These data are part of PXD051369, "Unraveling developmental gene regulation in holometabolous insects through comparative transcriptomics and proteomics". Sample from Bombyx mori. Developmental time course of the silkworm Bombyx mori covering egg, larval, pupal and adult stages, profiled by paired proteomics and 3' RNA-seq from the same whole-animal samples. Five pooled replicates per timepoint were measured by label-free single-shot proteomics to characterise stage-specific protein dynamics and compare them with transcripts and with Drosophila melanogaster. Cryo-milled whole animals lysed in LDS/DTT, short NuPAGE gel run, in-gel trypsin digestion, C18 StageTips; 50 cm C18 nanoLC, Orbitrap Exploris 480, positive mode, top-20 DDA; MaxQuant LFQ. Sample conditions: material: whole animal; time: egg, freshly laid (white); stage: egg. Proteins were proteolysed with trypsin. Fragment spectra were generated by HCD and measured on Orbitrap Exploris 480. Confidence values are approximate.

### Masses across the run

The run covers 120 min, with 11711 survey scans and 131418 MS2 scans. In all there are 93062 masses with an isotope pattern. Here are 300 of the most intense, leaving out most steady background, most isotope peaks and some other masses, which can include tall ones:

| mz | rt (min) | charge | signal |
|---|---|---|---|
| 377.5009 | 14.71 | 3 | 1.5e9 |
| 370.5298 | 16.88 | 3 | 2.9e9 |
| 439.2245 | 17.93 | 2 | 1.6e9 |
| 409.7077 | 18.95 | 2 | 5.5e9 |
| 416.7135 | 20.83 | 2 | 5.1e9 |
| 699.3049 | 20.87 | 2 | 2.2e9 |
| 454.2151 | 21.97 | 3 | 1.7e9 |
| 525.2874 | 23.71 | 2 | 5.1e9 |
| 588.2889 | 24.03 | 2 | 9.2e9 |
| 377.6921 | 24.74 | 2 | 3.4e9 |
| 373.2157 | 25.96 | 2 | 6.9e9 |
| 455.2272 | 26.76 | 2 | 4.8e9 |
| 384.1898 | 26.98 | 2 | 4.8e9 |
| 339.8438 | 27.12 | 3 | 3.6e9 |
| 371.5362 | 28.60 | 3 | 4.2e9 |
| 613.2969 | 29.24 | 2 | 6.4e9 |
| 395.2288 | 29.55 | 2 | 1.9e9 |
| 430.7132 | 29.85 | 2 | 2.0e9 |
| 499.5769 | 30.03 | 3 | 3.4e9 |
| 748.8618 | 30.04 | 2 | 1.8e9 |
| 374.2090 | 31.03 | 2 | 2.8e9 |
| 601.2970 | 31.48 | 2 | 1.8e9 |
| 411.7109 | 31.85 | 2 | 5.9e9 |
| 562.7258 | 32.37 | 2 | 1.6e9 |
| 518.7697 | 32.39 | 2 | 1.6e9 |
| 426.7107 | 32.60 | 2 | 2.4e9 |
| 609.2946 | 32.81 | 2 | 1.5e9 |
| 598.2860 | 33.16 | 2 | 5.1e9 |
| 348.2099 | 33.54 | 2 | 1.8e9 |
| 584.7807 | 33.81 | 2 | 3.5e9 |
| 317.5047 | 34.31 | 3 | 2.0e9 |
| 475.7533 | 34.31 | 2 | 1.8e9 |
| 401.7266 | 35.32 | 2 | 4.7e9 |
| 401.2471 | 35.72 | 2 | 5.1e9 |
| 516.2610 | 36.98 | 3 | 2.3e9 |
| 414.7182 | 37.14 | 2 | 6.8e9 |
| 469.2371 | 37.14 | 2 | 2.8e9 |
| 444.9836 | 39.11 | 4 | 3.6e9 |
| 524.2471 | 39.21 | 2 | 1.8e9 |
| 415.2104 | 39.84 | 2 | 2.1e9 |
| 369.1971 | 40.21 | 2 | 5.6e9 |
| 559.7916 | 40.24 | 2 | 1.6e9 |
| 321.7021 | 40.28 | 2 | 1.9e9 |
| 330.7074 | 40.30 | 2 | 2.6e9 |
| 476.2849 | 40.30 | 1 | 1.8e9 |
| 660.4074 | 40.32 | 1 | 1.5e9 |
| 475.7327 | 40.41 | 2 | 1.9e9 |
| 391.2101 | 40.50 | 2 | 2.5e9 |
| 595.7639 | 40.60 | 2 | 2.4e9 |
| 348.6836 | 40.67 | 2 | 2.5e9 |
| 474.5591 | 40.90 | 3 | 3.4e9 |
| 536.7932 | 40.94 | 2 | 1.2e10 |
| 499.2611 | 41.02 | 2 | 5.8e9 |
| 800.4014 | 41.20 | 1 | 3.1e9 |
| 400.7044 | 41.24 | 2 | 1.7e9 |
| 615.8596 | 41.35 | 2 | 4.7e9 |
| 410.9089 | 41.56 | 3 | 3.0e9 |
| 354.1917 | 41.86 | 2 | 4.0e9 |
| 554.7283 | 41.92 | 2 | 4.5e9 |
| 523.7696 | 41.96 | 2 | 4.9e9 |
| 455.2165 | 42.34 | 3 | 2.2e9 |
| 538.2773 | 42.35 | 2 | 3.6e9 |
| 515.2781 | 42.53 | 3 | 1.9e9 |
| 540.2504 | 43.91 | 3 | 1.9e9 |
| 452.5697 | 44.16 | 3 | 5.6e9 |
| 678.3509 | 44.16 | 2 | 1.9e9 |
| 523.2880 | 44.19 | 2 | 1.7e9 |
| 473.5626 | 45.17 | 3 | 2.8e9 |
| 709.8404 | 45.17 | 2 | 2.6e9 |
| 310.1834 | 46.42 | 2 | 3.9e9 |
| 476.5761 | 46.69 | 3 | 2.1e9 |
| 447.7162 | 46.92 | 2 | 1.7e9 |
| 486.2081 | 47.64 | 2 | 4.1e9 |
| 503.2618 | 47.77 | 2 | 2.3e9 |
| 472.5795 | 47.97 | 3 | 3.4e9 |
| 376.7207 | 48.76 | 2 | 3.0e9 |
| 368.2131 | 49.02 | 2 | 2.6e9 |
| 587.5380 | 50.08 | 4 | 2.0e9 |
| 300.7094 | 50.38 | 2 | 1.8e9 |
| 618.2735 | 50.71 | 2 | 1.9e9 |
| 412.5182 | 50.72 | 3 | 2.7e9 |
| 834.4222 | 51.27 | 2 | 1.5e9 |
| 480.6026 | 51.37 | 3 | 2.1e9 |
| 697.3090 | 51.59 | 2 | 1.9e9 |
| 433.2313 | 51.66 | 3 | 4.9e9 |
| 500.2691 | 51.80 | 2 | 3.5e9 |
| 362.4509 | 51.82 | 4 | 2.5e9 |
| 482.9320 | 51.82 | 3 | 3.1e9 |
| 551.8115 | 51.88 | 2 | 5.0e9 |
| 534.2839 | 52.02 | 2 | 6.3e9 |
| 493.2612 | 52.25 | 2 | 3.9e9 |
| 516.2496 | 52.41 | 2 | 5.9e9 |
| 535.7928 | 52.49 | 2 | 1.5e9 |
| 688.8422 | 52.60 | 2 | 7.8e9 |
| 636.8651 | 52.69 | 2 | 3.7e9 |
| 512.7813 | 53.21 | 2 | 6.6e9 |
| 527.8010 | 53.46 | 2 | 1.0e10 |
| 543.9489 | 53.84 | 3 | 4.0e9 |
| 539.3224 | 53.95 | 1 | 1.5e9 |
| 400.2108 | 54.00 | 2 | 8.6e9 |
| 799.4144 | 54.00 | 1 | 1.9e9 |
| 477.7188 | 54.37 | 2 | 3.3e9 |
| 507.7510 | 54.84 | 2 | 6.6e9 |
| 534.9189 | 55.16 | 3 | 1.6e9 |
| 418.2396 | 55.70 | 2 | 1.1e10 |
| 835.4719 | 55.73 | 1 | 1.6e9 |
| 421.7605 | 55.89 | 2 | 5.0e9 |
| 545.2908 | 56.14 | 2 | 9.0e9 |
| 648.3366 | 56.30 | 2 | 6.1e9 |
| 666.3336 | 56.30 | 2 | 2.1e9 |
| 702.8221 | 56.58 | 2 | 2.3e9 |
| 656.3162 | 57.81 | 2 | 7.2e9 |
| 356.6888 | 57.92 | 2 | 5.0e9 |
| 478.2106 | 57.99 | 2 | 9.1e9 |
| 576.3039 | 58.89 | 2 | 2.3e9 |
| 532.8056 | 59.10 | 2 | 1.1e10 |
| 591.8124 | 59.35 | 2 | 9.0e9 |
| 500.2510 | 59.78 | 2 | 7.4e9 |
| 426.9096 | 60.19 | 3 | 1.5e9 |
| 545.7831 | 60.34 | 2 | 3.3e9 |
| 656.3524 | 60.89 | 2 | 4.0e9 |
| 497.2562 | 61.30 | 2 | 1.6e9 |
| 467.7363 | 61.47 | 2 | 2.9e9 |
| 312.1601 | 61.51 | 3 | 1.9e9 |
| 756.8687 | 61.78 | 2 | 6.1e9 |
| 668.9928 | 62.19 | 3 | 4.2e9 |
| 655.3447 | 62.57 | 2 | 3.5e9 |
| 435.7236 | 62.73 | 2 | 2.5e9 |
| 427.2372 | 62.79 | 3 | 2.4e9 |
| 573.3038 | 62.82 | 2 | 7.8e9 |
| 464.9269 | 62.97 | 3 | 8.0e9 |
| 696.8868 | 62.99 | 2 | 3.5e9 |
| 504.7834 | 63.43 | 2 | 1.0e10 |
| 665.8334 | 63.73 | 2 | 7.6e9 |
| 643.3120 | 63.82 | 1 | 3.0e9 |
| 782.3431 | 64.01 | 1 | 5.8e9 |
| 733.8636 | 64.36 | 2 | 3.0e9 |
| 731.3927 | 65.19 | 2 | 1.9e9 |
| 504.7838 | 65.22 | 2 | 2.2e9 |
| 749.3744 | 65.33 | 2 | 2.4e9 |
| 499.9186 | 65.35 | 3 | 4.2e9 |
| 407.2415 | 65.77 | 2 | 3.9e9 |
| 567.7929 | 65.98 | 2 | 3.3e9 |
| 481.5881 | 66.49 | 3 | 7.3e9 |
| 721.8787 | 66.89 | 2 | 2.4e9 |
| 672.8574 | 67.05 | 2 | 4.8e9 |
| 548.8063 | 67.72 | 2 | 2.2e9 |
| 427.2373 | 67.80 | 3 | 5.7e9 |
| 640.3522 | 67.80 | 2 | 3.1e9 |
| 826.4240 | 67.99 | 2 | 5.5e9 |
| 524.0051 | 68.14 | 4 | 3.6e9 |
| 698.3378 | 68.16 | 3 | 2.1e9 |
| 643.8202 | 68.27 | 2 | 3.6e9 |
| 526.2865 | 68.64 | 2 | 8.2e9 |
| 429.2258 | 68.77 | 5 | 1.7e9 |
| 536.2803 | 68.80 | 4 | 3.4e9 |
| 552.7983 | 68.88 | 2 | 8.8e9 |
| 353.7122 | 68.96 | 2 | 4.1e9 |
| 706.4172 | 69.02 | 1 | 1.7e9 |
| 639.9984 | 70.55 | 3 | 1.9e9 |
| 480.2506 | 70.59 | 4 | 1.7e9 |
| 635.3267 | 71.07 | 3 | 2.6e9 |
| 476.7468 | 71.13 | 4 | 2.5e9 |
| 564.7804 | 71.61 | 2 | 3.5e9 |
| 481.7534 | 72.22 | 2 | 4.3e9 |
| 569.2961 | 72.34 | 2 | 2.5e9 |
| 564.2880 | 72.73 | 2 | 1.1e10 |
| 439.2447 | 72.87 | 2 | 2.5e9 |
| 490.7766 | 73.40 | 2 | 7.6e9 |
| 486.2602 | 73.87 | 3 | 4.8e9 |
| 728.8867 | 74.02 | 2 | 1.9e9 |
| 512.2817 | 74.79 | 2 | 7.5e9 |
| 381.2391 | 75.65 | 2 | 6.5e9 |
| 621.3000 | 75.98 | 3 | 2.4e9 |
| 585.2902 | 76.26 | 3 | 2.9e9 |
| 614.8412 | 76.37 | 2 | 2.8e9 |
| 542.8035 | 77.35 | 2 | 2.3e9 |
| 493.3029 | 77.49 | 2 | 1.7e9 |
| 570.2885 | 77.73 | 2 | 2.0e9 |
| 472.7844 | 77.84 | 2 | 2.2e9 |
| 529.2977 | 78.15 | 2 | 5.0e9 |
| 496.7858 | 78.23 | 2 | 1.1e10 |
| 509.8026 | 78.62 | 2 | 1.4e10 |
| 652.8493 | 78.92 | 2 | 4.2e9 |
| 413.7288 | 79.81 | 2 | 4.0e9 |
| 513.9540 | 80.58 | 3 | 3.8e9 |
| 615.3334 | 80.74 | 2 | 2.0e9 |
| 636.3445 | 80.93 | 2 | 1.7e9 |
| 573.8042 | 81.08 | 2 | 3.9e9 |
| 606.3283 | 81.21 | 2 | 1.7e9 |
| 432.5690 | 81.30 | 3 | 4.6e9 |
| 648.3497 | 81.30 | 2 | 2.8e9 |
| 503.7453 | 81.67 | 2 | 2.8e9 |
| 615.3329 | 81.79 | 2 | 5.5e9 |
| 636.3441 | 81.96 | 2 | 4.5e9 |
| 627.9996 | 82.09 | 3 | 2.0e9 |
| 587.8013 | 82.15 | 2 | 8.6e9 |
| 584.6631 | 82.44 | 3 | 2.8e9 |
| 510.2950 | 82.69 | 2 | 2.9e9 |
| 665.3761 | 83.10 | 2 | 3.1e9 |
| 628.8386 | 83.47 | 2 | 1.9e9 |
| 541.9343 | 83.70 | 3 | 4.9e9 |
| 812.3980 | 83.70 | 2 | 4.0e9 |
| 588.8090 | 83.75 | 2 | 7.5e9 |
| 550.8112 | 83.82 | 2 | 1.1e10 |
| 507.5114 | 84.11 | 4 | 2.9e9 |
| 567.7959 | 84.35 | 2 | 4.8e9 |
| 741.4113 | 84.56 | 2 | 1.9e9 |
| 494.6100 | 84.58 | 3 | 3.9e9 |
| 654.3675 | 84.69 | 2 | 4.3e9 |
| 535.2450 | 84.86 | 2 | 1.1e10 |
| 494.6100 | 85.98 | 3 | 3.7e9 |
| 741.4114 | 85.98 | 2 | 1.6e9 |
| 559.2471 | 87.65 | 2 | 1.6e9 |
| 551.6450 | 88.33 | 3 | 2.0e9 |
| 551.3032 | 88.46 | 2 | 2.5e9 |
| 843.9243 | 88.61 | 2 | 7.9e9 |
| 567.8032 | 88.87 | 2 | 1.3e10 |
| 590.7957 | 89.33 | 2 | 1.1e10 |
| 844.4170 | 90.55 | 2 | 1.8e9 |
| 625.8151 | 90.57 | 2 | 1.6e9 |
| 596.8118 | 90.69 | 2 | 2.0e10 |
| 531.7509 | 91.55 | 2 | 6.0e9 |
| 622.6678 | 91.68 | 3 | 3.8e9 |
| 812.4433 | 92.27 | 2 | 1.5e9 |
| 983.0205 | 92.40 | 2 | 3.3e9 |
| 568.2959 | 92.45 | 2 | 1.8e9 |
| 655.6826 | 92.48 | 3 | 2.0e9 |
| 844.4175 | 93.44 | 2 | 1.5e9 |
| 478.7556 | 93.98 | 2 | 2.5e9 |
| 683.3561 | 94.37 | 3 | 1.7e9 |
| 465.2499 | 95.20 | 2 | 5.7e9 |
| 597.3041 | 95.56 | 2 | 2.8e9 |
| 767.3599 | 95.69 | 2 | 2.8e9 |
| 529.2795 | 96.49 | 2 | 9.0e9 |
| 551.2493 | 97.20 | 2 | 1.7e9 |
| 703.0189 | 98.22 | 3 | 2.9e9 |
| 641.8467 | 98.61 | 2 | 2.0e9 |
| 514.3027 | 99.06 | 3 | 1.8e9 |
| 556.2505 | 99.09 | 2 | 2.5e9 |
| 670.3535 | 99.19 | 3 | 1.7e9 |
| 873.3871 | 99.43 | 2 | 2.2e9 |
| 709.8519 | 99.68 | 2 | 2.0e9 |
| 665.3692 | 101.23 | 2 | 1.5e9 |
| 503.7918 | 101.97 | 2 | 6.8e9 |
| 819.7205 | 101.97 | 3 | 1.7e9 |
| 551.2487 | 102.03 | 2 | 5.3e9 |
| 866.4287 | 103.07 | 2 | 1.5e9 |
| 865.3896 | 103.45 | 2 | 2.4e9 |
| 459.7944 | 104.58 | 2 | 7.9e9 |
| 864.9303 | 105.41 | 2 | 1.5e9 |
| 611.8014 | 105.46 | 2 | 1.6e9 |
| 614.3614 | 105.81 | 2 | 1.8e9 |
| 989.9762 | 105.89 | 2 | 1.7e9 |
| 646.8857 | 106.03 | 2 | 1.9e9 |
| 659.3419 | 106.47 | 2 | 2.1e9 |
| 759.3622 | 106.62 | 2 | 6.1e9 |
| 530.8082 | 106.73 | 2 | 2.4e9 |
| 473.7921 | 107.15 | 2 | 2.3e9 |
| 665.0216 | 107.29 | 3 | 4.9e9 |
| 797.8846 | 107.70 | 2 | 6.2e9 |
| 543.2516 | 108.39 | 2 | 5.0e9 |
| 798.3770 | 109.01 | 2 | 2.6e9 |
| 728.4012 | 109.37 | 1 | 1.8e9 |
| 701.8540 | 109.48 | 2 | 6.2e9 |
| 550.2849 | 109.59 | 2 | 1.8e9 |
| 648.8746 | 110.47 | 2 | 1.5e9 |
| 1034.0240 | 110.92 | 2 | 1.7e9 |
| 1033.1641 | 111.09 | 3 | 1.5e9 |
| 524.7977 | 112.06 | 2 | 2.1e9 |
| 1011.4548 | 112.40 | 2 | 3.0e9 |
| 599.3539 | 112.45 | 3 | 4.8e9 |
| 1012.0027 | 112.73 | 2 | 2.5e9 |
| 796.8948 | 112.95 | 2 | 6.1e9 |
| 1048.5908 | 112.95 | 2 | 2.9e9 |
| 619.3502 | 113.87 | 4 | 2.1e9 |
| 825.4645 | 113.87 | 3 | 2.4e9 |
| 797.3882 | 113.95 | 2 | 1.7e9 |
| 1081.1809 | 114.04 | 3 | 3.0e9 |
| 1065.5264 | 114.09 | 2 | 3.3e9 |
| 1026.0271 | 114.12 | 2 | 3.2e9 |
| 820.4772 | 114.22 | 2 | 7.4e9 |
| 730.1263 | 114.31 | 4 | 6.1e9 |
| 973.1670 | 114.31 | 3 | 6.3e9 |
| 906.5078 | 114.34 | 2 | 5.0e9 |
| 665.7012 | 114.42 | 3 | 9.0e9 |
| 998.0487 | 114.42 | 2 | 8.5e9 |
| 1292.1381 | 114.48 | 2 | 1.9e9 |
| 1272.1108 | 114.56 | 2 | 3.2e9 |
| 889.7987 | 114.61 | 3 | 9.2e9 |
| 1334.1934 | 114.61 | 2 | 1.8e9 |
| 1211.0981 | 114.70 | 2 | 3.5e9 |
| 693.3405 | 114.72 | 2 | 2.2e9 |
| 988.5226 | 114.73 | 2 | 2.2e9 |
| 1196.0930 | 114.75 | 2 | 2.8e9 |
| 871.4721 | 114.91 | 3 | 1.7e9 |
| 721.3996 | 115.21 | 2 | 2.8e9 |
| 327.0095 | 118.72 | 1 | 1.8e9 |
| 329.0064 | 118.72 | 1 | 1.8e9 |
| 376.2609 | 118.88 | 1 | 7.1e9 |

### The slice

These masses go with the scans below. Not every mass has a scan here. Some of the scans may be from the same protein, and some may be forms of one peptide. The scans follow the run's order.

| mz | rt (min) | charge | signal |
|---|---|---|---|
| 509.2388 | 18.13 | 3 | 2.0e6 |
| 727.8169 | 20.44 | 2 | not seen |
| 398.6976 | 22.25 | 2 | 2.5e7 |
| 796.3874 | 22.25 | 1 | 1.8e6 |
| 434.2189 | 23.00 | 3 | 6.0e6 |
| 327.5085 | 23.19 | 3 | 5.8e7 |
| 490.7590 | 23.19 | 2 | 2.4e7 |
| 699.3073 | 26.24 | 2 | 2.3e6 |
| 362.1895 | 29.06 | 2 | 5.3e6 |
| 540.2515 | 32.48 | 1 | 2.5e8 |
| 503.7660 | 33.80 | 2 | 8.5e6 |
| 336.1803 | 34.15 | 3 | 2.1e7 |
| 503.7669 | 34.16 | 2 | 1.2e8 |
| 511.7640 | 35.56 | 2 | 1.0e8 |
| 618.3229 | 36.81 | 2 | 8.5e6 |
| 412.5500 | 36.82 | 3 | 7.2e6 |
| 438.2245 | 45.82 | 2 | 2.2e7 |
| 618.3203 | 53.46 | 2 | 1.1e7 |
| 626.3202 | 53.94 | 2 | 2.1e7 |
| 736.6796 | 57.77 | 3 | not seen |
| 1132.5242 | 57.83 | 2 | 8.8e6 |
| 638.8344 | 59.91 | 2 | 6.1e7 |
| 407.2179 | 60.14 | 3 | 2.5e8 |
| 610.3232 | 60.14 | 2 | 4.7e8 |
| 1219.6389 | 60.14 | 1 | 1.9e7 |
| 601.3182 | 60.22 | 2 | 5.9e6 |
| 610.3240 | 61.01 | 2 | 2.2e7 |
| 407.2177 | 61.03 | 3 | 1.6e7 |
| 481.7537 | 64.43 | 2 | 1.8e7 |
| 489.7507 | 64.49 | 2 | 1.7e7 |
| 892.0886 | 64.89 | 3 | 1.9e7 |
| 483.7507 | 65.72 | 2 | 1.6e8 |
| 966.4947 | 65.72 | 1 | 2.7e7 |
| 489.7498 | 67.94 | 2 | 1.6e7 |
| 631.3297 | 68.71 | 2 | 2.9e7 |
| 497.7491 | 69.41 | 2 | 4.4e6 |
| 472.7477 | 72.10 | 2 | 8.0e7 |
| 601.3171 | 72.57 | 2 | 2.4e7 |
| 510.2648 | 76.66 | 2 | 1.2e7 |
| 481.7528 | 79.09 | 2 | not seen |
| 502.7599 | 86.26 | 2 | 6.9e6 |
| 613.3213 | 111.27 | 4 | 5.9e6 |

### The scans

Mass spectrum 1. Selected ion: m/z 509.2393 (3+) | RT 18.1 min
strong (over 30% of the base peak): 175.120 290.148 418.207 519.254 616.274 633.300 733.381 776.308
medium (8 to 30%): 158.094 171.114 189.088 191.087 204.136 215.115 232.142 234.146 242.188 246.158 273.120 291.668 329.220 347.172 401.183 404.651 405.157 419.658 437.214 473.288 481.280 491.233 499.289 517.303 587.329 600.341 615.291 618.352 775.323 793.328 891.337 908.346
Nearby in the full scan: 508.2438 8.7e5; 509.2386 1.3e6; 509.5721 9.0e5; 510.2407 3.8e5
Leading candidate: KLSSTTDC(cam)NTQDR
Probability: 99%
Lower-ranked matches: -
Protein: Low molecular mass lipoprotein 4 (LP4, Q00801) (or a close relative)
Assignments:
  158.094 y1-NH3
  175.120 y1
  189.088 internal ST
  242.188 b2
  273.120 y2-NH3
  290.148 y2
  329.220 b3
  401.183 y3-NH3
  418.207 y3
  499.289 b5-H2O
  517.303 b5
  519.254 y4
  600.341 b6-H2O
  615.291 y5-H2O
  616.274 y5-NH3
  618.352 b6
  633.300 y5
  733.381 b7
  775.323 y6-H2O
  776.308 y6-NH3
  793.328 y6
  891.337 y7-NH3

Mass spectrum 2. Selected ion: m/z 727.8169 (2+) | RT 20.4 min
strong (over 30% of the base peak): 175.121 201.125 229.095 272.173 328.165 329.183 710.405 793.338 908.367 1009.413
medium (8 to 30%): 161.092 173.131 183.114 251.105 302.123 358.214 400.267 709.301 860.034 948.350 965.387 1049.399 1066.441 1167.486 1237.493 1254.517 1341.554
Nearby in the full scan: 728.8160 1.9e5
Leading candidate: LSSTTD(cam)C(cam)NTQDR
Probability: 65%
Lower-ranked matches: -
Protein: Low molecular mass lipoprotein 4 (LP4, Q00801) (or a close relative), if the peptide is right
Assignments:
  173.131 a2
  175.121 y1
  183.114 b2-H2O
  201.125 b2
  793.338 y6
  948.350 y7-NH3
  965.387 y7
  1049.399 y8-NH3
  1066.441 y8
  1167.486 y9
  1237.493 y10-NH3
  1254.517 y10
  1341.554 y11

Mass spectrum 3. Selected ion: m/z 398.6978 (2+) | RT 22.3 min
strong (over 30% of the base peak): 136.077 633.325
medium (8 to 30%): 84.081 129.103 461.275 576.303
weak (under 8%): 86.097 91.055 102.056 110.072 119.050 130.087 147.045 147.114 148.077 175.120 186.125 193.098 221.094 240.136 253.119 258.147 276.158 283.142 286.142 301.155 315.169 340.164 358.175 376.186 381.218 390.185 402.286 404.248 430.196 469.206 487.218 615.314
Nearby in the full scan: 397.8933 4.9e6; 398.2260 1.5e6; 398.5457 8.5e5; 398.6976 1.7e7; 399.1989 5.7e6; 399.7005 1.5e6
Leading candidate: YGDGKEK
Probability: 99%
Lower-ranked matches: -
Protein: Low molecular mass lipoprotein 4 (LP4, Q00801) (or a close relative)
Assignments:
  84.081 immonium K-NH3
  102.056 immonium E
  129.103 y1-H2O
  130.087 y1-NH3
  136.077 immonium Y
  147.114 y1
  186.125 internal GK
  193.098 a2
  221.094 b2
  258.147 y2-H2O
  276.158 y2
  301.155 internal DGK
  315.169 internal GKE
  358.175 internal GDGK
  390.185 precursor-NH3++
  430.196 internal DGKE
  461.275 y4
  576.303 y5
  615.314 y6-H2O
  633.325 y6

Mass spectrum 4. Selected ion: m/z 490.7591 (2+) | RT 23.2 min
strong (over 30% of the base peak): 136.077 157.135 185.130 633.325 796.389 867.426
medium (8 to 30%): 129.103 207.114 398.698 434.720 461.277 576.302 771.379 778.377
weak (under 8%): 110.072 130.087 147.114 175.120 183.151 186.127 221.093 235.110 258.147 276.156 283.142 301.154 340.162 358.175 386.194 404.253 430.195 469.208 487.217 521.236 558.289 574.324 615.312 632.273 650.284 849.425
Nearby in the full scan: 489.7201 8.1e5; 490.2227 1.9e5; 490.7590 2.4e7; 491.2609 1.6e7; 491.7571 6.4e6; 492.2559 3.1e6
Against scan 3, this peptide measures about 184.12 Da heavier. The peaks in common include that scan's y1, y2, y4, y5 and y6.
Leading candidate: LAYGDGKEK
Probability: 99%
Lower-ranked matches: -
Protein: Low molecular mass lipoprotein 4 (LP4, Q00801) (or a close relative)
Assignments:
  129.103 y1-H2O
  130.087 y1-NH3
  136.077 immonium Y
  147.114 y1
  157.135 a2
  185.130 b2
  186.127 internal GK
  207.114 internal AY-CO
  221.093 internal YG
  235.110 internal AY
  258.147 y2-H2O
  276.156 y2
  301.154 internal DGK
  358.175 internal GDGK
  398.698 y7++
  404.253 y3
  430.195 internal DGKE
  461.277 y4
  558.289 y5-H2O
  576.302 y5
  615.312 y6-H2O
  633.325 y6
  778.377 y7-H2O
  796.389 y7
  867.426 y8

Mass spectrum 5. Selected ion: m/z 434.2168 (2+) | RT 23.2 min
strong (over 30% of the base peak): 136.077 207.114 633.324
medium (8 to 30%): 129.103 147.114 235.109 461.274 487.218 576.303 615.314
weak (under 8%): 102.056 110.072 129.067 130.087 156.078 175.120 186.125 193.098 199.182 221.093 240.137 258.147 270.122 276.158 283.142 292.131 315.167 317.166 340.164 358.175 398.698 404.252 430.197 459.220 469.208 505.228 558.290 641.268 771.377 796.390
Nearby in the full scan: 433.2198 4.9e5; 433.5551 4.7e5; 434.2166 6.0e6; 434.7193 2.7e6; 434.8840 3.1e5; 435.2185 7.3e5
Against scan 3, this peptide measures about 71.04 Da heavier. The peaks in common include that scan's y1, y2, y4, y5 and y6. Shifted by that mass: scan 3's b2 to 292.131 (b3 here).
Leading candidate: AYGDGKEK
Probability: 99%
Lower-ranked matches: -
Protein: Low molecular mass lipoprotein 4 (LP4, Q00801) (or a close relative)
Assignments:
  102.056 immonium E
  129.103 y1-H2O
  130.087 y1-NH3
  136.077 immonium Y
  147.114 y1
  186.125 internal GK
  193.098 internal YG-CO
  207.114 a2
  221.093 internal YG
  235.109 b2
  258.147 y2-H2O
  276.158 y2
  292.131 b3
  315.167 internal GKE
  317.166 y6++
  358.175 internal GDGK
  398.698 y7++
  404.252 y3
  430.197 internal DGKE
  461.274 y4
  558.290 y5-H2O
  576.303 y5
  615.314 y6-H2O
  633.324 y6
  796.390 y7

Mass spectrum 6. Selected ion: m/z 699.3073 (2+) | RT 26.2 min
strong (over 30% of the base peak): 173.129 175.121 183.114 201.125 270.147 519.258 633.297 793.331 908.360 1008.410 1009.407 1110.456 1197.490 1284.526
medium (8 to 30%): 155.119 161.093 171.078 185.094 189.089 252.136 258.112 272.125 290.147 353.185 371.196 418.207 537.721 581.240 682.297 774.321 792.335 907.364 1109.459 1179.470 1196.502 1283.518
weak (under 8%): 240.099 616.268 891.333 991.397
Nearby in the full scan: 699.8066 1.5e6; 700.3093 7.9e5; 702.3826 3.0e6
Compared with scan 1, the neutral mass is about 128.10 Da lighter. The peaks in common include that scan's y1, y2, y3, y4, y5 and y6. Moved by the same mass: that scan's b3 to 201.125 (b2 here).
Leading candidate: LSSTTDC(cam)NTQDR
Probability: 99%
Lower-ranked matches: -
Protein: Low molecular mass lipoprotein 4 (LP4, Q00801) (or a close relative)
Assignments:
  161.093 internal ST-CO
  171.078 internal ST-H2O
  173.129 a2
  175.121 y1
  183.114 b2-H2O
  189.089 internal ST
  201.125 b2
  270.147 b3-H2O
  290.147 y2
  371.196 b4-H2O
  418.207 y3
  519.258 y4
  616.268 y5-NH3
  633.297 y5
  793.331 y6
  891.333 y7-NH3
  908.360 y7
  991.397 y8-H2O
  1009.407 y8
  1110.456 y9
  1179.470 y10-H2O
  1197.490 y10
  1284.526 y11

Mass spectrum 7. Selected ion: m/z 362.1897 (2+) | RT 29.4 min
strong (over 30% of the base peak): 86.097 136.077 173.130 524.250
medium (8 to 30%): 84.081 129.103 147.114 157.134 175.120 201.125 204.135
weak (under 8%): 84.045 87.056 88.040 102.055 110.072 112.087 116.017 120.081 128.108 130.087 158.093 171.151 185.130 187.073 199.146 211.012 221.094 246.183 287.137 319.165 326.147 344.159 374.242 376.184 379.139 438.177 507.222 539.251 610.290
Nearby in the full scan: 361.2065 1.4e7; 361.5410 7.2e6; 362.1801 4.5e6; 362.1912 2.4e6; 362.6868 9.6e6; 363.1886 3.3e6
Against scan 4, the neutral mass is about 257.14 Da lighter. Recurring here: that scan's b2 and y1. Moved by the same mass: scan 4's y4 to 204.135 (y2 here), y5 to 319.165 (y3 here), y6 to 376.184 (y4 here), y7 to 539.251 (y5 here), y8 to 610.290 (y6 here).
Leading candidate: LAYGDGK
Probability: 90%
Lower-ranked matches: IAYGDGK, 5%
Protein: Low molecular mass lipoprotein 4 (LP4, Q00801) (or a close relative)
Assignments (first sequence):
  84.081 immonium K-NH3
  86.097 immonium L/I
  88.040 immonium D
  129.103 y1-H2O
  130.087 y1-NH3
  136.077 immonium Y
  147.114 y1
  157.134 a2
  185.130 b2
  204.135 y2
  319.165 y3
  376.184 y4
  539.251 y5
  610.290 y6

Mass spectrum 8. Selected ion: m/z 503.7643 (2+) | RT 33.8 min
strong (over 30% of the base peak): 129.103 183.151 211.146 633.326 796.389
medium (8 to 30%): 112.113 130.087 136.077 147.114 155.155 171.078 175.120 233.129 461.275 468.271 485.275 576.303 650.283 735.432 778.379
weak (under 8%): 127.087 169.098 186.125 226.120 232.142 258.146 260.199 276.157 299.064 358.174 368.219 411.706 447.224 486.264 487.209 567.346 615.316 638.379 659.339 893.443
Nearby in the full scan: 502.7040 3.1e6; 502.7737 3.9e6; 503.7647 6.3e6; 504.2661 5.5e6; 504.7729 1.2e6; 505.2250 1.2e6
Leading candidate: none found

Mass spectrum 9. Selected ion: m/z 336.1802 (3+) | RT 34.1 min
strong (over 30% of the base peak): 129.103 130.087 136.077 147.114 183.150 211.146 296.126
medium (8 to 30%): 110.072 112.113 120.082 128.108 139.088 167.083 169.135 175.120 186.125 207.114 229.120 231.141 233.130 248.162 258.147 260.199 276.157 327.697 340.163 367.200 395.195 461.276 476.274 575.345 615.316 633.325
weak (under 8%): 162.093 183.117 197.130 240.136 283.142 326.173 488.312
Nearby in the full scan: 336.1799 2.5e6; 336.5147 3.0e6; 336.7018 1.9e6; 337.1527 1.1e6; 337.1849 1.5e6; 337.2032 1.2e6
Against scan 4, this peptide measures about 26.02 Da heavier. Recurring here: scan 4's y1, y2, y4 and y6. Moved by the same mass: scan 4's b2 to 211.146.
Leading candidate: (+26)-LAYGDGKEK
Probability: 85%
Lower-ranked matches: -
Protein: Low molecular mass lipoprotein 4 (LP4, Q00801) (or a close relative)
Assignments:
  112.113 a1
  129.103 y1-H2O
  130.087 y1-NH3
  136.077 immonium Y
  147.114 y1
  183.150 a2
  186.125 internal GK
  211.146 b2
  231.141 y4++
  258.147 y2-H2O
  276.157 y2
  461.276 y4
  615.316 y6-H2O
  633.325 y6

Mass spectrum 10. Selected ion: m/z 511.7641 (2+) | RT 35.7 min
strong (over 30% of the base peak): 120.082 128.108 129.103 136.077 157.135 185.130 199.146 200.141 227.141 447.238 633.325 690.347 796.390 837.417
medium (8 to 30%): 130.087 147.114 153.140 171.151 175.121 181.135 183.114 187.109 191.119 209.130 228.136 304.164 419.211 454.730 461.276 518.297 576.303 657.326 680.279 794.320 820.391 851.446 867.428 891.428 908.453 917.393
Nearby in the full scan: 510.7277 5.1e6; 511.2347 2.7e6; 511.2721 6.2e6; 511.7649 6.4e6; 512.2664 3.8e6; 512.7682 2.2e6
Compared with scan 4, this peptide measures about 42.01 Da heavier. Recurring here: that scan's y1, y4, y5, y6, y7 and y8. Moved by the same mass: that scan's b2 to 227.141.
Leading candidate: (ac)-LAYGDGKEK
Probability: 80%
Lower-ranked matches: -
Protein: Low molecular mass lipoprotein 4 (LP4, Q00801) (or a close relative), if the peptide is right
Assignments:
  128.108 a1
  129.103 y1-H2O
  130.087 y1-NH3
  136.077 immonium Y
  147.114 y1
  199.146 a2
  209.130 b2-H2O
  227.141 b2
  461.276 y4
  576.303 y5
  633.325 y6
  796.390 y7
  867.428 y8

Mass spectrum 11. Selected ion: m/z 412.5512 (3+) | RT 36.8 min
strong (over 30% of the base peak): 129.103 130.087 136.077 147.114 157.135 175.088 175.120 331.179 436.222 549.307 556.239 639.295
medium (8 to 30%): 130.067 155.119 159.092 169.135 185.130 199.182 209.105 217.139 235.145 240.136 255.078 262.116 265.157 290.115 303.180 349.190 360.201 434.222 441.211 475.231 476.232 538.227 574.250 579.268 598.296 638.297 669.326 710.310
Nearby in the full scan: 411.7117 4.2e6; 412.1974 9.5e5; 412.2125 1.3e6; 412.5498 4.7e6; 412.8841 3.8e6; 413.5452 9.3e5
Leading candidate: EKNSDLISW(ox)K
Probability: 90%
Lower-ranked matches: -
Protein: Low molecular mass lipoprotein 4 (LP4, Q00801) (or a close relative)
Assignments:
  129.103 y1-H2O
  130.087 y1-NH3
  147.114 y1
  159.092 immonium W
  240.136 b2-H2O
  331.179 y2-H2O
  349.190 y2
  436.222 y3
  441.211 b4-H2O
  549.307 y4
  556.239 b5-H2O
  574.250 b5
  669.326 b6-H2O

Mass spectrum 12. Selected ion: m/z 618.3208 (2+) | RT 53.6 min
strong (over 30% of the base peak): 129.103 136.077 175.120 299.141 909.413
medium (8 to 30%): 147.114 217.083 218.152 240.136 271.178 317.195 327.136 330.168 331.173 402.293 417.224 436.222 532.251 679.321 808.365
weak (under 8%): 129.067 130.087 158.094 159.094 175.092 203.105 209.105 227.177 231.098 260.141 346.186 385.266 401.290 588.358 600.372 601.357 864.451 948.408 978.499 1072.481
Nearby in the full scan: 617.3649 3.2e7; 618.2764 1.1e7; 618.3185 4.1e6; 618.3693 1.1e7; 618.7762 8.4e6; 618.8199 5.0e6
Leading candidate: EKNSDLISW(ox)K
Probability: 40%
Lower-ranked matches: -
Protein: Low molecular mass lipoprotein 4 (LP4, Q00801) (or a close relative), if the peptide is right
Assignments:
  129.103 y1-H2O
  130.087 y1-NH3
  147.114 y1
  159.094 immonium W
  240.136 b2-H2O
  436.222 y3
  864.451 y7
  978.499 y8
  1072.481 b9-NH3

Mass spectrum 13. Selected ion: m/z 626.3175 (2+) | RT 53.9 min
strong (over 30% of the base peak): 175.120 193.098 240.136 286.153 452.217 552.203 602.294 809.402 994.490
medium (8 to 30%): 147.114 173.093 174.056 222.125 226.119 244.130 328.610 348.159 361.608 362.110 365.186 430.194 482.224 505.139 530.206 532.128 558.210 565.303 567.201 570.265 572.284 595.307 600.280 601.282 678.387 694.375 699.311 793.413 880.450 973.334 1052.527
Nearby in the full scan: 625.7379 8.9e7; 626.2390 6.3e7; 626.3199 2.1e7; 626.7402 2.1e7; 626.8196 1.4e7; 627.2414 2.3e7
Relative to scan 11, this peptide measures about 15.99 Da heavier. The peaks in common include scan 11's y1. Moved by the same mass: scan 11's y2 to 365.186, y3 to 452.217, y4 to 565.303.
Leading candidate: EKNSDLISW(diox)K
Probability: 90%
Lower-ranked matches: -
Protein: Low molecular mass lipoprotein 4 (LP4, Q00801) (or a close relative)
Assignments:
  147.114 y1
  240.136 b2-H2O
  348.159 y2-NH3
  365.186 y2
  430.194 internal NSDL
  452.217 y3
  565.303 y4
  678.387 y5
  793.413 y6
  880.450 y7
  994.490 y8

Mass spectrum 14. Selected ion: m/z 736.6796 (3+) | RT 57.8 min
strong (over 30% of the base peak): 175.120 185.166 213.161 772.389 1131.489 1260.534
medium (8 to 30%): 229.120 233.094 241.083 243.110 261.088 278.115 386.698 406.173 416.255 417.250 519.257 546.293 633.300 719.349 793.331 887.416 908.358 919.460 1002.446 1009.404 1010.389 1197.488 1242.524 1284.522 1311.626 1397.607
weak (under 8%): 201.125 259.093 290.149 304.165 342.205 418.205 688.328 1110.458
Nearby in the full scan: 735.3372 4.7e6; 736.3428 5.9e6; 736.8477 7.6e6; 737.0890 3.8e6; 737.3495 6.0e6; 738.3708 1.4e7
Leading candidate: YNQYLKLSSTTDC(cam)NTQDR as its M+1 isotope
Probability: 99%
Lower-ranked matches: -
Protein: Low molecular mass lipoprotein 4 (LP4, Q00801) (or a close relative)
Assignments:
  175.120 y1
  261.088 b2-NH3
  278.115 b2
  290.149 y2
  406.173 b3
  416.255 internal KLSS
  418.205 y3
  519.257 y4
  633.300 y5
  793.331 y6
  908.358 y7
  1009.404 y8
  1110.458 y9
  1197.488 y10
  1284.522 y11
  1397.607 y12

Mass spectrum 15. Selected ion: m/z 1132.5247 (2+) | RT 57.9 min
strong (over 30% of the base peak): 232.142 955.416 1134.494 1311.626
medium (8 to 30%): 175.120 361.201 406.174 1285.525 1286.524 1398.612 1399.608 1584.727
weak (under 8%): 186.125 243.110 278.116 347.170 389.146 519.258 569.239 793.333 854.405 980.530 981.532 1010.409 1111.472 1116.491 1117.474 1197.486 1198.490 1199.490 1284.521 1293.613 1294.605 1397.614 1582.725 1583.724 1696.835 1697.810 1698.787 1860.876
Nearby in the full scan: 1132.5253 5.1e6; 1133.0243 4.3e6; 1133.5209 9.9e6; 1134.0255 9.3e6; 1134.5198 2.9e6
Leading candidate: YNQYLK(cam)LSSTTDC(cam)NTQDR
Probability: 40%
Lower-ranked matches: -
Protein: Low molecular mass lipoprotein 4 (LP4, Q00801) (or a close relative), if the peptide is right
Assignments:
  175.120 y1
  278.116 b2
  389.146 b3-NH3
  406.174 b3
  519.258 y4
  569.239 b4
  793.333 y6
  980.530 b7
  1197.486 y10
  1284.521 y11
  1397.614 y12
  1582.725 y13

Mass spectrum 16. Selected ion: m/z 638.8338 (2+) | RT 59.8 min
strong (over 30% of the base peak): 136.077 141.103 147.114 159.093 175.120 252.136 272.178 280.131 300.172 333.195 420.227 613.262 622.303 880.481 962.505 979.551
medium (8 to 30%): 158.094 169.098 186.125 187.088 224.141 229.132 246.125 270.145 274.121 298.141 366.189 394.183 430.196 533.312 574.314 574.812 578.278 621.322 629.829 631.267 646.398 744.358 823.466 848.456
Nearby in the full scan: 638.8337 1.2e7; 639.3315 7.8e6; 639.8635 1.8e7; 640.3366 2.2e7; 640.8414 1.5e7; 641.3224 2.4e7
Leading candidate: EK(cam)NSDLISWK
Probability: 75%
Lower-ranked matches: -
Protein: Low molecular mass lipoprotein 4 (LP4, Q00801) (or a close relative), if the peptide is right
Assignments:
  147.114 y1
  159.093 immonium W
  298.141 b2-NH3
  333.195 y2
  420.227 y3
  430.196 internal NSDL
  533.312 y4
  574.314 y9++
  574.812 y9++ iso1
  613.262 b5-H2O
  629.829 precursor-H2O++
  631.267 b5
  646.398 y5
  744.358 b6
  848.456 y7
  962.505 y8

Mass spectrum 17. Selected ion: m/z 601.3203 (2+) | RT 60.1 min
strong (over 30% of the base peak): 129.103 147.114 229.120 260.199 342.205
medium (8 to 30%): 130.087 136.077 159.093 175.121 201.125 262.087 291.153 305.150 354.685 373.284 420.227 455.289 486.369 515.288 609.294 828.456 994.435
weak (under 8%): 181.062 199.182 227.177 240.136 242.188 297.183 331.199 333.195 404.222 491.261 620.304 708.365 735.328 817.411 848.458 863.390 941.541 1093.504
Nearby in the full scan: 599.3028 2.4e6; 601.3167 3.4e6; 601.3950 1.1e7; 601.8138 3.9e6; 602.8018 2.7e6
Leading candidate: (pyro)-EKNSDLISWK
Probability: 55%
Lower-ranked matches: -
Protein: Low molecular mass lipoprotein 4 (LP4, Q00801) (or a close relative), if the peptide is right
Assignments:
  129.103 y1-H2O
  130.087 y1-NH3
  147.114 y1
  159.093 immonium W
  240.136 b2
  333.195 y2
  420.227 y3
  848.458 y7

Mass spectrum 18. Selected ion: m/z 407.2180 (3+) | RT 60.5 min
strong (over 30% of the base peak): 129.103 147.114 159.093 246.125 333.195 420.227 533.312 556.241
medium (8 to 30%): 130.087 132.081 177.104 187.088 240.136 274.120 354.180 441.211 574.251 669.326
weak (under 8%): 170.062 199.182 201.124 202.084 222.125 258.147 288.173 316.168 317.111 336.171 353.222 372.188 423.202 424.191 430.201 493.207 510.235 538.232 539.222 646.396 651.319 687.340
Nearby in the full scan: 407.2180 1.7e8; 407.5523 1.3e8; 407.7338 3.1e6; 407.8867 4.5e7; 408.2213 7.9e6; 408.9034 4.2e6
Against scan 11, this peptide measures about 16.00 Da lighter. Shared peaks include that scan's b5 and y1. Shifted by that mass: scan 11's y2 to 333.195, y3 to 420.227, y4 to 533.312.
Leading candidate: EKNSDLISWK
Probability: 99%
Lower-ranked matches: -
Protein: Low molecular mass lipoprotein 4 (LP4, Q00801) (or a close relative)
Assignments:
  129.103 y1-H2O
  130.087 y1-NH3
  147.114 y1
  159.093 immonium W
  201.124 internal IS
  202.084 internal NS
  240.136 b2-H2O
  246.125 internal SW-CO
  258.147 b2
  274.120 internal SW
  316.168 y2-NH3
  317.111 internal NSD
  333.195 y2
  354.180 b3-H2O
  372.188 b3
  420.227 y3
  441.211 b4-H2O
  533.312 y4
  556.241 b5-H2O
  574.251 b5
  646.396 y5
  669.326 b6-H2O
  687.340 b6

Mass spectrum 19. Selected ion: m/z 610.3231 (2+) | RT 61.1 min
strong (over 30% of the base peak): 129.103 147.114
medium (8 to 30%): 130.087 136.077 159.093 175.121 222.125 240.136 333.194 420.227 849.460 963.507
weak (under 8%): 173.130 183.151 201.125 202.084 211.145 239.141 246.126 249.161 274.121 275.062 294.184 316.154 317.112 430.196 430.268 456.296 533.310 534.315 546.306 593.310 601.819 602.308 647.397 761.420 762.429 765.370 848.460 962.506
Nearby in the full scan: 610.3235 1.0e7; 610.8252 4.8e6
Same neutral mass as scan 18, in a different charge state. Recurring here: scan 18's y1, y2, y3 and y4.
Leading candidate: EKNSDLISWK
Probability: 99%
Lower-ranked matches: -
Protein: Low molecular mass lipoprotein 4 (LP4, Q00801) (or a close relative)
Assignments:
  129.103 y1-H2O
  130.087 y1-NH3
  147.114 y1
  159.093 immonium W
  240.136 b2-H2O
  316.154 internal SDL
  317.112 internal NSD
  333.194 y2
  420.227 y3
  430.196 internal NSDL
  533.310 y4
  601.819 precursor-NH3++
  761.420 y6
  848.460 y7
  962.506 y8

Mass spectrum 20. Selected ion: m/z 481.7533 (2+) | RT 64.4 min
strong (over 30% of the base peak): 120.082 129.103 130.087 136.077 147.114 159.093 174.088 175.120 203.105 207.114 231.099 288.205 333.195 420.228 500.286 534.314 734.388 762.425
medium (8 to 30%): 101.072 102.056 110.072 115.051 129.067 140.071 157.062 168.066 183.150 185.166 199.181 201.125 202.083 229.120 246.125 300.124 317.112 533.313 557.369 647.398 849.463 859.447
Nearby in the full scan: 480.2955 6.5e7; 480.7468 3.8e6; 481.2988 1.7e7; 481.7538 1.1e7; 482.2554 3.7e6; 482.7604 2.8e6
Compared with scan 19, the neutral mass is about 257.14 Da lighter. Recurring here: that scan's y1, y2, y3 and y4.
Leading candidate: NSDLISWK
Probability: 99%
Lower-ranked matches: -
Protein: Low molecular mass lipoprotein 4 (LP4, Q00801) (or a close relative)
Assignments:
  129.103 y1-H2O
  130.087 y1-NH3
  147.114 y1
  159.093 immonium W
  174.088 a2
  202.083 b2
  317.112 b3
  333.195 y2
  420.228 y3
  533.313 y4

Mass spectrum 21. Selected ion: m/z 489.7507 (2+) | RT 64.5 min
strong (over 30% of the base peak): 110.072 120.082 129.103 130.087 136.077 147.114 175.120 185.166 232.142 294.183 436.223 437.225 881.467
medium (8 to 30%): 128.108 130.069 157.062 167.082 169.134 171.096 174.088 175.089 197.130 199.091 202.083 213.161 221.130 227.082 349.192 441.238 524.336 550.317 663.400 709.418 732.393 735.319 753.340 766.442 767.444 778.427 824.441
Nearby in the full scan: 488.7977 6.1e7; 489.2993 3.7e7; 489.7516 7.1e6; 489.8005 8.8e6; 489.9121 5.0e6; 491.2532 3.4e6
Relative to scan 20, this peptide measures about 15.99 Da heavier. The peaks in common include that scan's b2 and y1. Shifted by that mass: that scan's y2 to 349.192, y3 to 436.223.
Leading candidate: NSDLISW(ox)K
Probability: 90%
Lower-ranked matches: -
Protein: Low molecular mass lipoprotein 4 (LP4, Q00801) (or a close relative)
Assignments:
  129.103 y1-H2O
  130.087 y1-NH3
  147.114 y1
  174.088 a2
  202.083 b2
  349.192 y2
  436.223 y3

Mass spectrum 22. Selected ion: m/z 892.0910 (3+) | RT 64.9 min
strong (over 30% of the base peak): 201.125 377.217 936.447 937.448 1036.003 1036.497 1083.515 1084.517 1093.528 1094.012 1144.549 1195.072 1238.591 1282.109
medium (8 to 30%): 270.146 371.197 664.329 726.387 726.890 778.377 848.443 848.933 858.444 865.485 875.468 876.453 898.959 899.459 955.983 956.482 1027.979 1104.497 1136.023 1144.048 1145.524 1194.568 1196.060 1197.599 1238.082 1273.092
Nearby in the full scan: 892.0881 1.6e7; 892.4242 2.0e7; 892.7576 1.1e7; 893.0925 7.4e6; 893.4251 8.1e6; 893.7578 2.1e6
Leading candidate: LSSTTDC(cam)NTQDRVIFGTNTADTTR
Probability: 90%
Lower-ranked matches: -
Protein: Low molecular mass lipoprotein 4 (LP4, Q00801)
Assignments:
  201.125 b2
  270.146 b3-H2O
  371.197 b4-H2O
  377.217 y3
  664.329 y6
  726.387 y13++
  778.377 y7
  936.447 y9
  937.448 y9 iso1
  1083.515 y10
  1084.517 y10 iso1

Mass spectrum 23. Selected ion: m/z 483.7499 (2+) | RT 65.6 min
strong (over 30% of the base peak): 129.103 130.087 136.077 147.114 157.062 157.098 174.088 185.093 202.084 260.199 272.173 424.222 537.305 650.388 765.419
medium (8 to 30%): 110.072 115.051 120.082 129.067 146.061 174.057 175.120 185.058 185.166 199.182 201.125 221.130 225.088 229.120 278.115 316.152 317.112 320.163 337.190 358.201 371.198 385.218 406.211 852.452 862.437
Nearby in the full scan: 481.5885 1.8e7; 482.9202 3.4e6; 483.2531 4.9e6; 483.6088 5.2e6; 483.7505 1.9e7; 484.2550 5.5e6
Against scan 20, the neutral mass is about 3.99 Da heavier. Shared peaks include scan 20's b2, b3 and y1. Moved by the same mass: scan 20's y2 to 337.190, y3 to 424.222, y4 to 537.305.
Leading candidate: NSDLISW(kyn)K
Probability: 90%
Lower-ranked matches: -
Protein: Low molecular mass lipoprotein 4 (LP4, Q00801) (or a close relative)
Assignments:
  129.103 y1-H2O
  130.087 y1-NH3
  147.114 y1
  174.088 a2
  185.058 b2-NH3
  201.125 internal IS
  202.084 b2
  229.120 internal DL
  278.115 internal SW(kyn)
  316.152 internal SDL
  317.112 b3
  320.163 y2-NH3
  337.190 y2
  406.211 y3-H2O
  424.222 y3
  537.305 y4
  650.388 y5
  765.419 y6
  852.452 y7

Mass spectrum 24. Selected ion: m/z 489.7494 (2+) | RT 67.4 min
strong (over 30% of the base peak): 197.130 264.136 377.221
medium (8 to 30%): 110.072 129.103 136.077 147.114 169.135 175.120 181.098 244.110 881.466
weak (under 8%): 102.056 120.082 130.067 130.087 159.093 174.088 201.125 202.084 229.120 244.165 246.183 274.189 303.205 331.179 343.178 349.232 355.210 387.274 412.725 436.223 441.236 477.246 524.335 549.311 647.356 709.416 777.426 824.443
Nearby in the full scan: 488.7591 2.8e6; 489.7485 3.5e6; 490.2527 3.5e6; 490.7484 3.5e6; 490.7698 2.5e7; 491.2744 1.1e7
Leading candidate: NSDLISW(ox)K
Probability: 40%
Lower-ranked matches: -
Protein: Low molecular mass lipoprotein 4 (LP4, Q00801) (or a close relative), if the peptide is right
Assignments:
  129.103 y1-H2O
  130.087 y1-NH3
  147.114 y1
  159.093 immonium W
  174.088 a2
  202.084 b2
  331.179 y2-H2O
  436.223 y3
  549.311 y4
  777.426 y6

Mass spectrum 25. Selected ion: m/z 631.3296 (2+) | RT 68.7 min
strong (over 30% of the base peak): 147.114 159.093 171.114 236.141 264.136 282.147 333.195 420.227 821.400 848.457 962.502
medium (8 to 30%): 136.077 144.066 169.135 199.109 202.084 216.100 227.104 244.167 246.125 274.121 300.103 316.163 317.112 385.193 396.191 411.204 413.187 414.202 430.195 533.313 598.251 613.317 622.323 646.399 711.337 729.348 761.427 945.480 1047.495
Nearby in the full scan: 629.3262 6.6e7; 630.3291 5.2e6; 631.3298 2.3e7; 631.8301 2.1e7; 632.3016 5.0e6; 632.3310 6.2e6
Compared with scan 18, the neutral mass is about 42.01 Da heavier. Shared peaks include that scan's y1, y2, y3, y4 and y5. Shifted by that mass: that scan's b3 to 414.202, b6 to 729.348.
Leading candidate: (ac)-EKNSDLISWK
Probability: 75%
Lower-ranked matches: EK(ac)NSDLISWK, 15%
Protein: Low molecular mass lipoprotein 4 (LP4, Q00801) (or a close relative)
Assignments (first sequence):
  144.066 a1
  147.114 y1
  159.093 immonium W
  202.084 internal NS
  246.125 internal SW-CO
  274.121 internal SW
  282.147 b2-H2O
  317.112 internal NSD
  333.195 y2
  396.191 b3-H2O
  414.202 b3
  420.227 y3
  430.195 internal NSDL
  533.313 y4
  598.251 b5-H2O
  622.323 precursor-H2O++
  646.399 y5
  711.337 b6-H2O
  729.348 b6
  761.427 y6
  848.457 y7
  945.480 y8-NH3
  962.502 y8

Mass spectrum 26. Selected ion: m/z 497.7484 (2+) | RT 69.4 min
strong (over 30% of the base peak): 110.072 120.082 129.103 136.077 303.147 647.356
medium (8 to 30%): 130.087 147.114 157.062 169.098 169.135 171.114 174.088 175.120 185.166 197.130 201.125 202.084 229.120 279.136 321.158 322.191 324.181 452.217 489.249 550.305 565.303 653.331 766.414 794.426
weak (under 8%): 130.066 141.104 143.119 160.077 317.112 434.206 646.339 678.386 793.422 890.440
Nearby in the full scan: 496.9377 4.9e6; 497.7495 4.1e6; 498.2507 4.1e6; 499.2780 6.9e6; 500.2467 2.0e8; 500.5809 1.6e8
Relative to scan 20, the neutral mass is about 31.99 Da heavier. Shared peaks include scan 20's b2, b3 and y1. Shifted by that mass: scan 20's y3 to 452.217, y4 to 565.303.
Leading candidate: NSDLISW(diox)K
Probability: 90%
Lower-ranked matches: -
Protein: Low molecular mass lipoprotein 4 (LP4, Q00801) (or a close relative)
Assignments:
  129.103 y1-H2O
  130.087 y1-NH3
  147.114 y1
  174.088 a2
  202.084 b2
  317.112 b3
  434.206 y3-H2O
  452.217 y3
  565.303 y4
  678.386 y5
  793.422 y6

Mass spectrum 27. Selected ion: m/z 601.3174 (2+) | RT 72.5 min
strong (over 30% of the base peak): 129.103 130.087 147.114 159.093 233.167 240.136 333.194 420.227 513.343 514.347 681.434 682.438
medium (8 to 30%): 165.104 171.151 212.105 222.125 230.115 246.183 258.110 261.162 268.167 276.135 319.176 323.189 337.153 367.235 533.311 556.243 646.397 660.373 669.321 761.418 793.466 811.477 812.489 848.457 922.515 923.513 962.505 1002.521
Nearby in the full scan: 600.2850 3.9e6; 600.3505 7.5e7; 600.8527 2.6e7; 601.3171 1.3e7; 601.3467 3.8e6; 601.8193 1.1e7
Relative to scan 19, the neutral mass is about 18.01 Da lighter. The peaks in common include scan 19's y1, y2, y3, y4, y6, y7 and y8.
Leading candidate: (pyro)-EKNSDLISWK
Probability: 70%
Lower-ranked matches: -
Protein: Low molecular mass lipoprotein 4 (LP4, Q00801) (or a close relative), if the peptide is right
Assignments:
  129.103 y1-H2O
  130.087 y1-NH3
  147.114 y1
  159.093 immonium W
  222.125 b2-H2O
  240.136 b2
  333.194 y2
  337.153 b3-NH3
  420.227 y3
  533.311 y4
  556.243 b5
  646.397 y5
  669.321 b6
  761.418 y6
  848.457 y7
  962.505 y8

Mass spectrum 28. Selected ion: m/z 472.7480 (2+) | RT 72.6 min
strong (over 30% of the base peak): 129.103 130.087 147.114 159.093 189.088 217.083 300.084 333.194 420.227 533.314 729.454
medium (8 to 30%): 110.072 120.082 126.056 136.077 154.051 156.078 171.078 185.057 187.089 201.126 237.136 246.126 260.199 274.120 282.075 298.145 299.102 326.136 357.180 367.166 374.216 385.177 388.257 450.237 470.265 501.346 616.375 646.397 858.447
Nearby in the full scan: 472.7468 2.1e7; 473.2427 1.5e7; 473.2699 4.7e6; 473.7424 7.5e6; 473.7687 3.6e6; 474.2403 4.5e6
Against scan 20, the neutral mass is about 18.01 Da lighter. The peaks in common include scan 20's y1, y2, y3 and y4. Moved by the same mass: scan 20's b3 to 299.102.
Leading candidate: NSD(-h2o)LISWK
Probability: 85%
Lower-ranked matches: NS(-h2o)DLISWK, 5%
Protein: Low molecular mass lipoprotein 4 (LP4, Q00801) (or a close relative)
Assignments (first sequence):
  129.103 y1-H2O
  130.087 y1-NH3
  147.114 y1
  159.093 immonium W
  185.057 b2-NH3
  201.126 internal IS
  246.126 internal SW-CO
  274.120 internal SW
  282.075 b3-NH3
  299.102 b3
  333.194 y2
  420.227 y3
  533.314 y4
  646.397 y5

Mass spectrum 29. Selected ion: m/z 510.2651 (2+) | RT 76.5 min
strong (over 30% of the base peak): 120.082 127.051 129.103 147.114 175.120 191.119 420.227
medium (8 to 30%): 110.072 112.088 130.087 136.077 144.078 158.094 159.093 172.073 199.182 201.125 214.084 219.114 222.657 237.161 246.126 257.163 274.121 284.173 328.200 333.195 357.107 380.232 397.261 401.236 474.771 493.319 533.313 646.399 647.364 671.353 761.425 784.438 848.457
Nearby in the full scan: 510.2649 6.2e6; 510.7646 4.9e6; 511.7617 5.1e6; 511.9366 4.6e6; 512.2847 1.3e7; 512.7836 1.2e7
Against scan 20, this peptide measures about 57.02 Da heavier. Shared peaks include that scan's y1, y2, y3 and y4.
Leading candidate: (cam)-NSDLISWK
Probability: 85%
Lower-ranked matches: -
Protein: Low molecular mass lipoprotein 4 (LP4, Q00801) (or a close relative)
Assignments:
  129.103 y1-H2O
  130.087 y1-NH3
  144.078 a1
  147.114 y1
  159.093 immonium W
  172.073 b1
  333.195 y2
  357.107 b3-NH3
  420.227 y3
  533.313 y4
  646.399 y5
  761.425 y6
  848.457 y7

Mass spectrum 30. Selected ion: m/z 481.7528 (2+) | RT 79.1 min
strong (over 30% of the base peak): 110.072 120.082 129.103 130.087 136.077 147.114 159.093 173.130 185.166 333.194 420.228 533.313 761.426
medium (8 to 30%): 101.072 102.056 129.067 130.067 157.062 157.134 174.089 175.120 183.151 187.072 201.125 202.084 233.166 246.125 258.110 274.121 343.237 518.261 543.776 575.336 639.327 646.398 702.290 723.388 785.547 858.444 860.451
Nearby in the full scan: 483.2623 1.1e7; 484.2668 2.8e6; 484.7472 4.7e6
The same precursor as scan 20, but 15 min later. Shared peaks include that scan's b2, y1, y2, y3 and y4.
Leading candidate: NSDLISWK
Probability: 99%
Lower-ranked matches: -
Protein: Low molecular mass lipoprotein 4 (LP4, Q00801) (or a close relative)
Assignments:
  129.103 y1-H2O
  130.087 y1-NH3
  147.114 y1
  159.093 immonium W
  174.089 a2
  202.084 b2
  333.194 y2
  420.228 y3
  533.313 y4
  646.398 y5
  761.426 y6

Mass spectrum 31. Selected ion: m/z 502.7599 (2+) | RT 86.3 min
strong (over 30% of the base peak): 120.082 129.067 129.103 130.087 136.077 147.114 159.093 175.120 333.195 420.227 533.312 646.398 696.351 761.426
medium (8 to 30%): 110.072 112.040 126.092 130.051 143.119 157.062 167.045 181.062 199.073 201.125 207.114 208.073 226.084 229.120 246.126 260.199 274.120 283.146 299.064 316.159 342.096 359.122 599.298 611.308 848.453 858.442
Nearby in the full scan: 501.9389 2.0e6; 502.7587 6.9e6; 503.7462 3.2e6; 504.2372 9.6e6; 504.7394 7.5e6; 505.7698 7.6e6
Against scan 29, the neutral mass is about 15.01 Da lighter. Shared peaks include that scan's y1, y2, y3, y4, y5, y6 and y7. Shifted by that mass: scan 29's b1 to 157.062.
Leading candidate: (ac)-NSDLISWK
Probability: 90%
Lower-ranked matches: -
Protein: Low molecular mass lipoprotein 4 (LP4, Q00801) (or a close relative)
Assignments:
  129.067 a1
  129.103 y1-H2O
  130.087 y1-NH3
  147.114 y1
  157.062 b1
  159.093 immonium W
  201.125 internal IS
  226.084 b2-H2O
  229.120 internal DL
  246.126 internal SW-CO
  274.120 internal SW
  333.195 y2
  342.096 b3-NH3
  359.122 b3
  420.227 y3
  533.312 y4
  646.398 y5
  761.426 y6
  848.453 y7

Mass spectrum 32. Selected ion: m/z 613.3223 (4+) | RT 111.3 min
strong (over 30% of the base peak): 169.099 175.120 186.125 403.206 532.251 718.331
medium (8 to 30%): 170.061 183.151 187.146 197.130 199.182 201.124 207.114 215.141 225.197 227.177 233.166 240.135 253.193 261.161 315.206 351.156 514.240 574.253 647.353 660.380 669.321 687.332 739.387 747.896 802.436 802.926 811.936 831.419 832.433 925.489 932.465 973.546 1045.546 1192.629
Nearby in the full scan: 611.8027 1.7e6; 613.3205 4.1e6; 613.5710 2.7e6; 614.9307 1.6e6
Leading candidate: EKNSDLISWK(cam)FITLWENNR
Probability: 70%
Lower-ranked matches: -
Protein: Low molecular mass lipoprotein 4 (LP4, Q00801), if the peptide is right
Assignments:
  175.120 y1
  187.146 internal IT-CO
  197.130 internal IT-H2O
  199.182 internal LI-CO
  201.124 internal IS
  215.141 internal IT
  227.177 internal LI
  233.166 internal FI-CO
  240.135 b2-H2O
  261.161 internal FI
  351.156 y5-NH3++
  403.206 y3
  514.240 y4-H2O
  532.251 y4
  574.253 b5
  669.321 b6-H2O
  687.332 b6
  718.331 y5
  831.419 y6
  932.465 y7
  1045.546 y8
  1192.629 y9

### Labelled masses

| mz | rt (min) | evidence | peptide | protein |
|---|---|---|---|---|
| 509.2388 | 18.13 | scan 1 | KLSSTTDC(cam)NTQDR | LP4 (or a close relative) |
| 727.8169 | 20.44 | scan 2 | LSSTTD(cam)C(cam)NTQDR (uncertain) | LP4 (or a close relative), if the peptide is right |
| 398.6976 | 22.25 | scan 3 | YGDGKEK | LP4 (or a close relative) |
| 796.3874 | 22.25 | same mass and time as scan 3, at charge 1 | YGDGKEK | LP4 (or a close relative) |
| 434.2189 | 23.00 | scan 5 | AYGDGKEK | LP4 (or a close relative) |
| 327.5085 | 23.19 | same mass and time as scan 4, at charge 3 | LAYGDGKEK | LP4 (or a close relative) |
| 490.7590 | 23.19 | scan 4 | LAYGDGKEK | LP4 (or a close relative) |
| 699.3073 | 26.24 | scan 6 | LSSTTDC(cam)NTQDR | LP4 (or a close relative) |
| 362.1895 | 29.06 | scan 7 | LAYGDGK | LP4 (or a close relative) |
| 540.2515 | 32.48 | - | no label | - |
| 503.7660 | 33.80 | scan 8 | no label | - |
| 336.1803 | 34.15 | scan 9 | (+26)-LAYGDGKEK | LP4 (or a close relative) |
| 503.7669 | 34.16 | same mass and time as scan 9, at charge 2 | (+26)-LAYGDGKEK | LP4 (or a close relative) |
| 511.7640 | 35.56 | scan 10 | (ac)-LAYGDGKEK (uncertain) | LP4 (or a close relative), if the peptide is right |
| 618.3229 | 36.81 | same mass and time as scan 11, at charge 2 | EKNSDLISW(ox)K | LP4 (or a close relative) |
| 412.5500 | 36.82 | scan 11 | EKNSDLISW(ox)K | LP4 (or a close relative) |
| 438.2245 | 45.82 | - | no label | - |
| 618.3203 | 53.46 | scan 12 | EKNSDLISW(ox)K (only a guess) | LP4 (or a close relative), if the peptide is right |
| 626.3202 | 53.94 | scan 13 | EKNSDLISW(diox)K | LP4 (or a close relative) |
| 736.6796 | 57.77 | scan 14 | YNQYLKLSSTTDC(cam)NTQDR as its M+1 isotope | LP4 (or a close relative) |
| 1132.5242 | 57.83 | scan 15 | YNQYLK(cam)LSSTTDC(cam)NTQDR (only a guess) | LP4 (or a close relative), if the peptide is right |
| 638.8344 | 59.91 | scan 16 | EK(cam)NSDLISWK (uncertain) | LP4 (or a close relative), if the peptide is right |
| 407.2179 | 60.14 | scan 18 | EKNSDLISWK | LP4 (or a close relative) |
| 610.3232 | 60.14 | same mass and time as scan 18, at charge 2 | EKNSDLISWK | LP4 (or a close relative) |
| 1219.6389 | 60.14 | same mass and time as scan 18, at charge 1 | EKNSDLISWK | LP4 (or a close relative) |
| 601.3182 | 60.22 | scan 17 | (pyro)-EKNSDLISWK (uncertain) | LP4 (or a close relative), if the peptide is right |
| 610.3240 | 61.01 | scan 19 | EKNSDLISWK | LP4 (or a close relative) |
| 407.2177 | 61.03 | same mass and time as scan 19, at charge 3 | EKNSDLISWK | LP4 (or a close relative) |
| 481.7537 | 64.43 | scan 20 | NSDLISWK | LP4 (or a close relative) |
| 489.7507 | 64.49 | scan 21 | NSDLISW(ox)K | LP4 (or a close relative) |
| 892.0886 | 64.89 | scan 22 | LSSTTDC(cam)NTQDRVIFGTNTADTTR | LP4 |
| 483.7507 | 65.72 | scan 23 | NSDLISW(kyn)K | LP4 (or a close relative) |
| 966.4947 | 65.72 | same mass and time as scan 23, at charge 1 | NSDLISW(kyn)K | LP4 (or a close relative) |
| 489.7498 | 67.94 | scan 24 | NSDLISW(ox)K (only a guess) | LP4 (or a close relative), if the peptide is right |
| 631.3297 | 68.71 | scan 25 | (ac)-EKNSDLISWK (site uncertain) | LP4 (or a close relative) |
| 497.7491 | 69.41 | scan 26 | NSDLISW(diox)K | LP4 (or a close relative) |
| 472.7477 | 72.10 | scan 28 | NSD(-h2o)LISWK (site uncertain) | LP4 (or a close relative) |
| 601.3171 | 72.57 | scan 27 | (pyro)-EKNSDLISWK (uncertain) | LP4 (or a close relative), if the peptide is right |
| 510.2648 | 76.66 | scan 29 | (cam)-NSDLISWK | LP4 (or a close relative) |
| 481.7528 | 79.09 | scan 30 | NSDLISWK | LP4 (or a close relative) |
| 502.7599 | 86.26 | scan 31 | (ac)-NSDLISWK | LP4 (or a close relative) |
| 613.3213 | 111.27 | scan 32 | EKNSDLISWK(cam)FITLWENNR (uncertain) | LP4, if the peptide is right |

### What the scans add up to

- Scans 1, 3, 4, 5, 6, 7, 9, 11, 13, 14, 18, 19, 20, 21, 22, 23, 25, 26, 28, 29, 30 and 31: 10 peptides of Low molecular mass lipoprotein 4 (LP4, Q00801). These scans cover residues 137-153 and 172-201 of its 263 residues. 9 of the peptides could also come from a close relative. Scans 2, 10, 12, 15, 16, 17, 24, 27 and 32 may belong here too.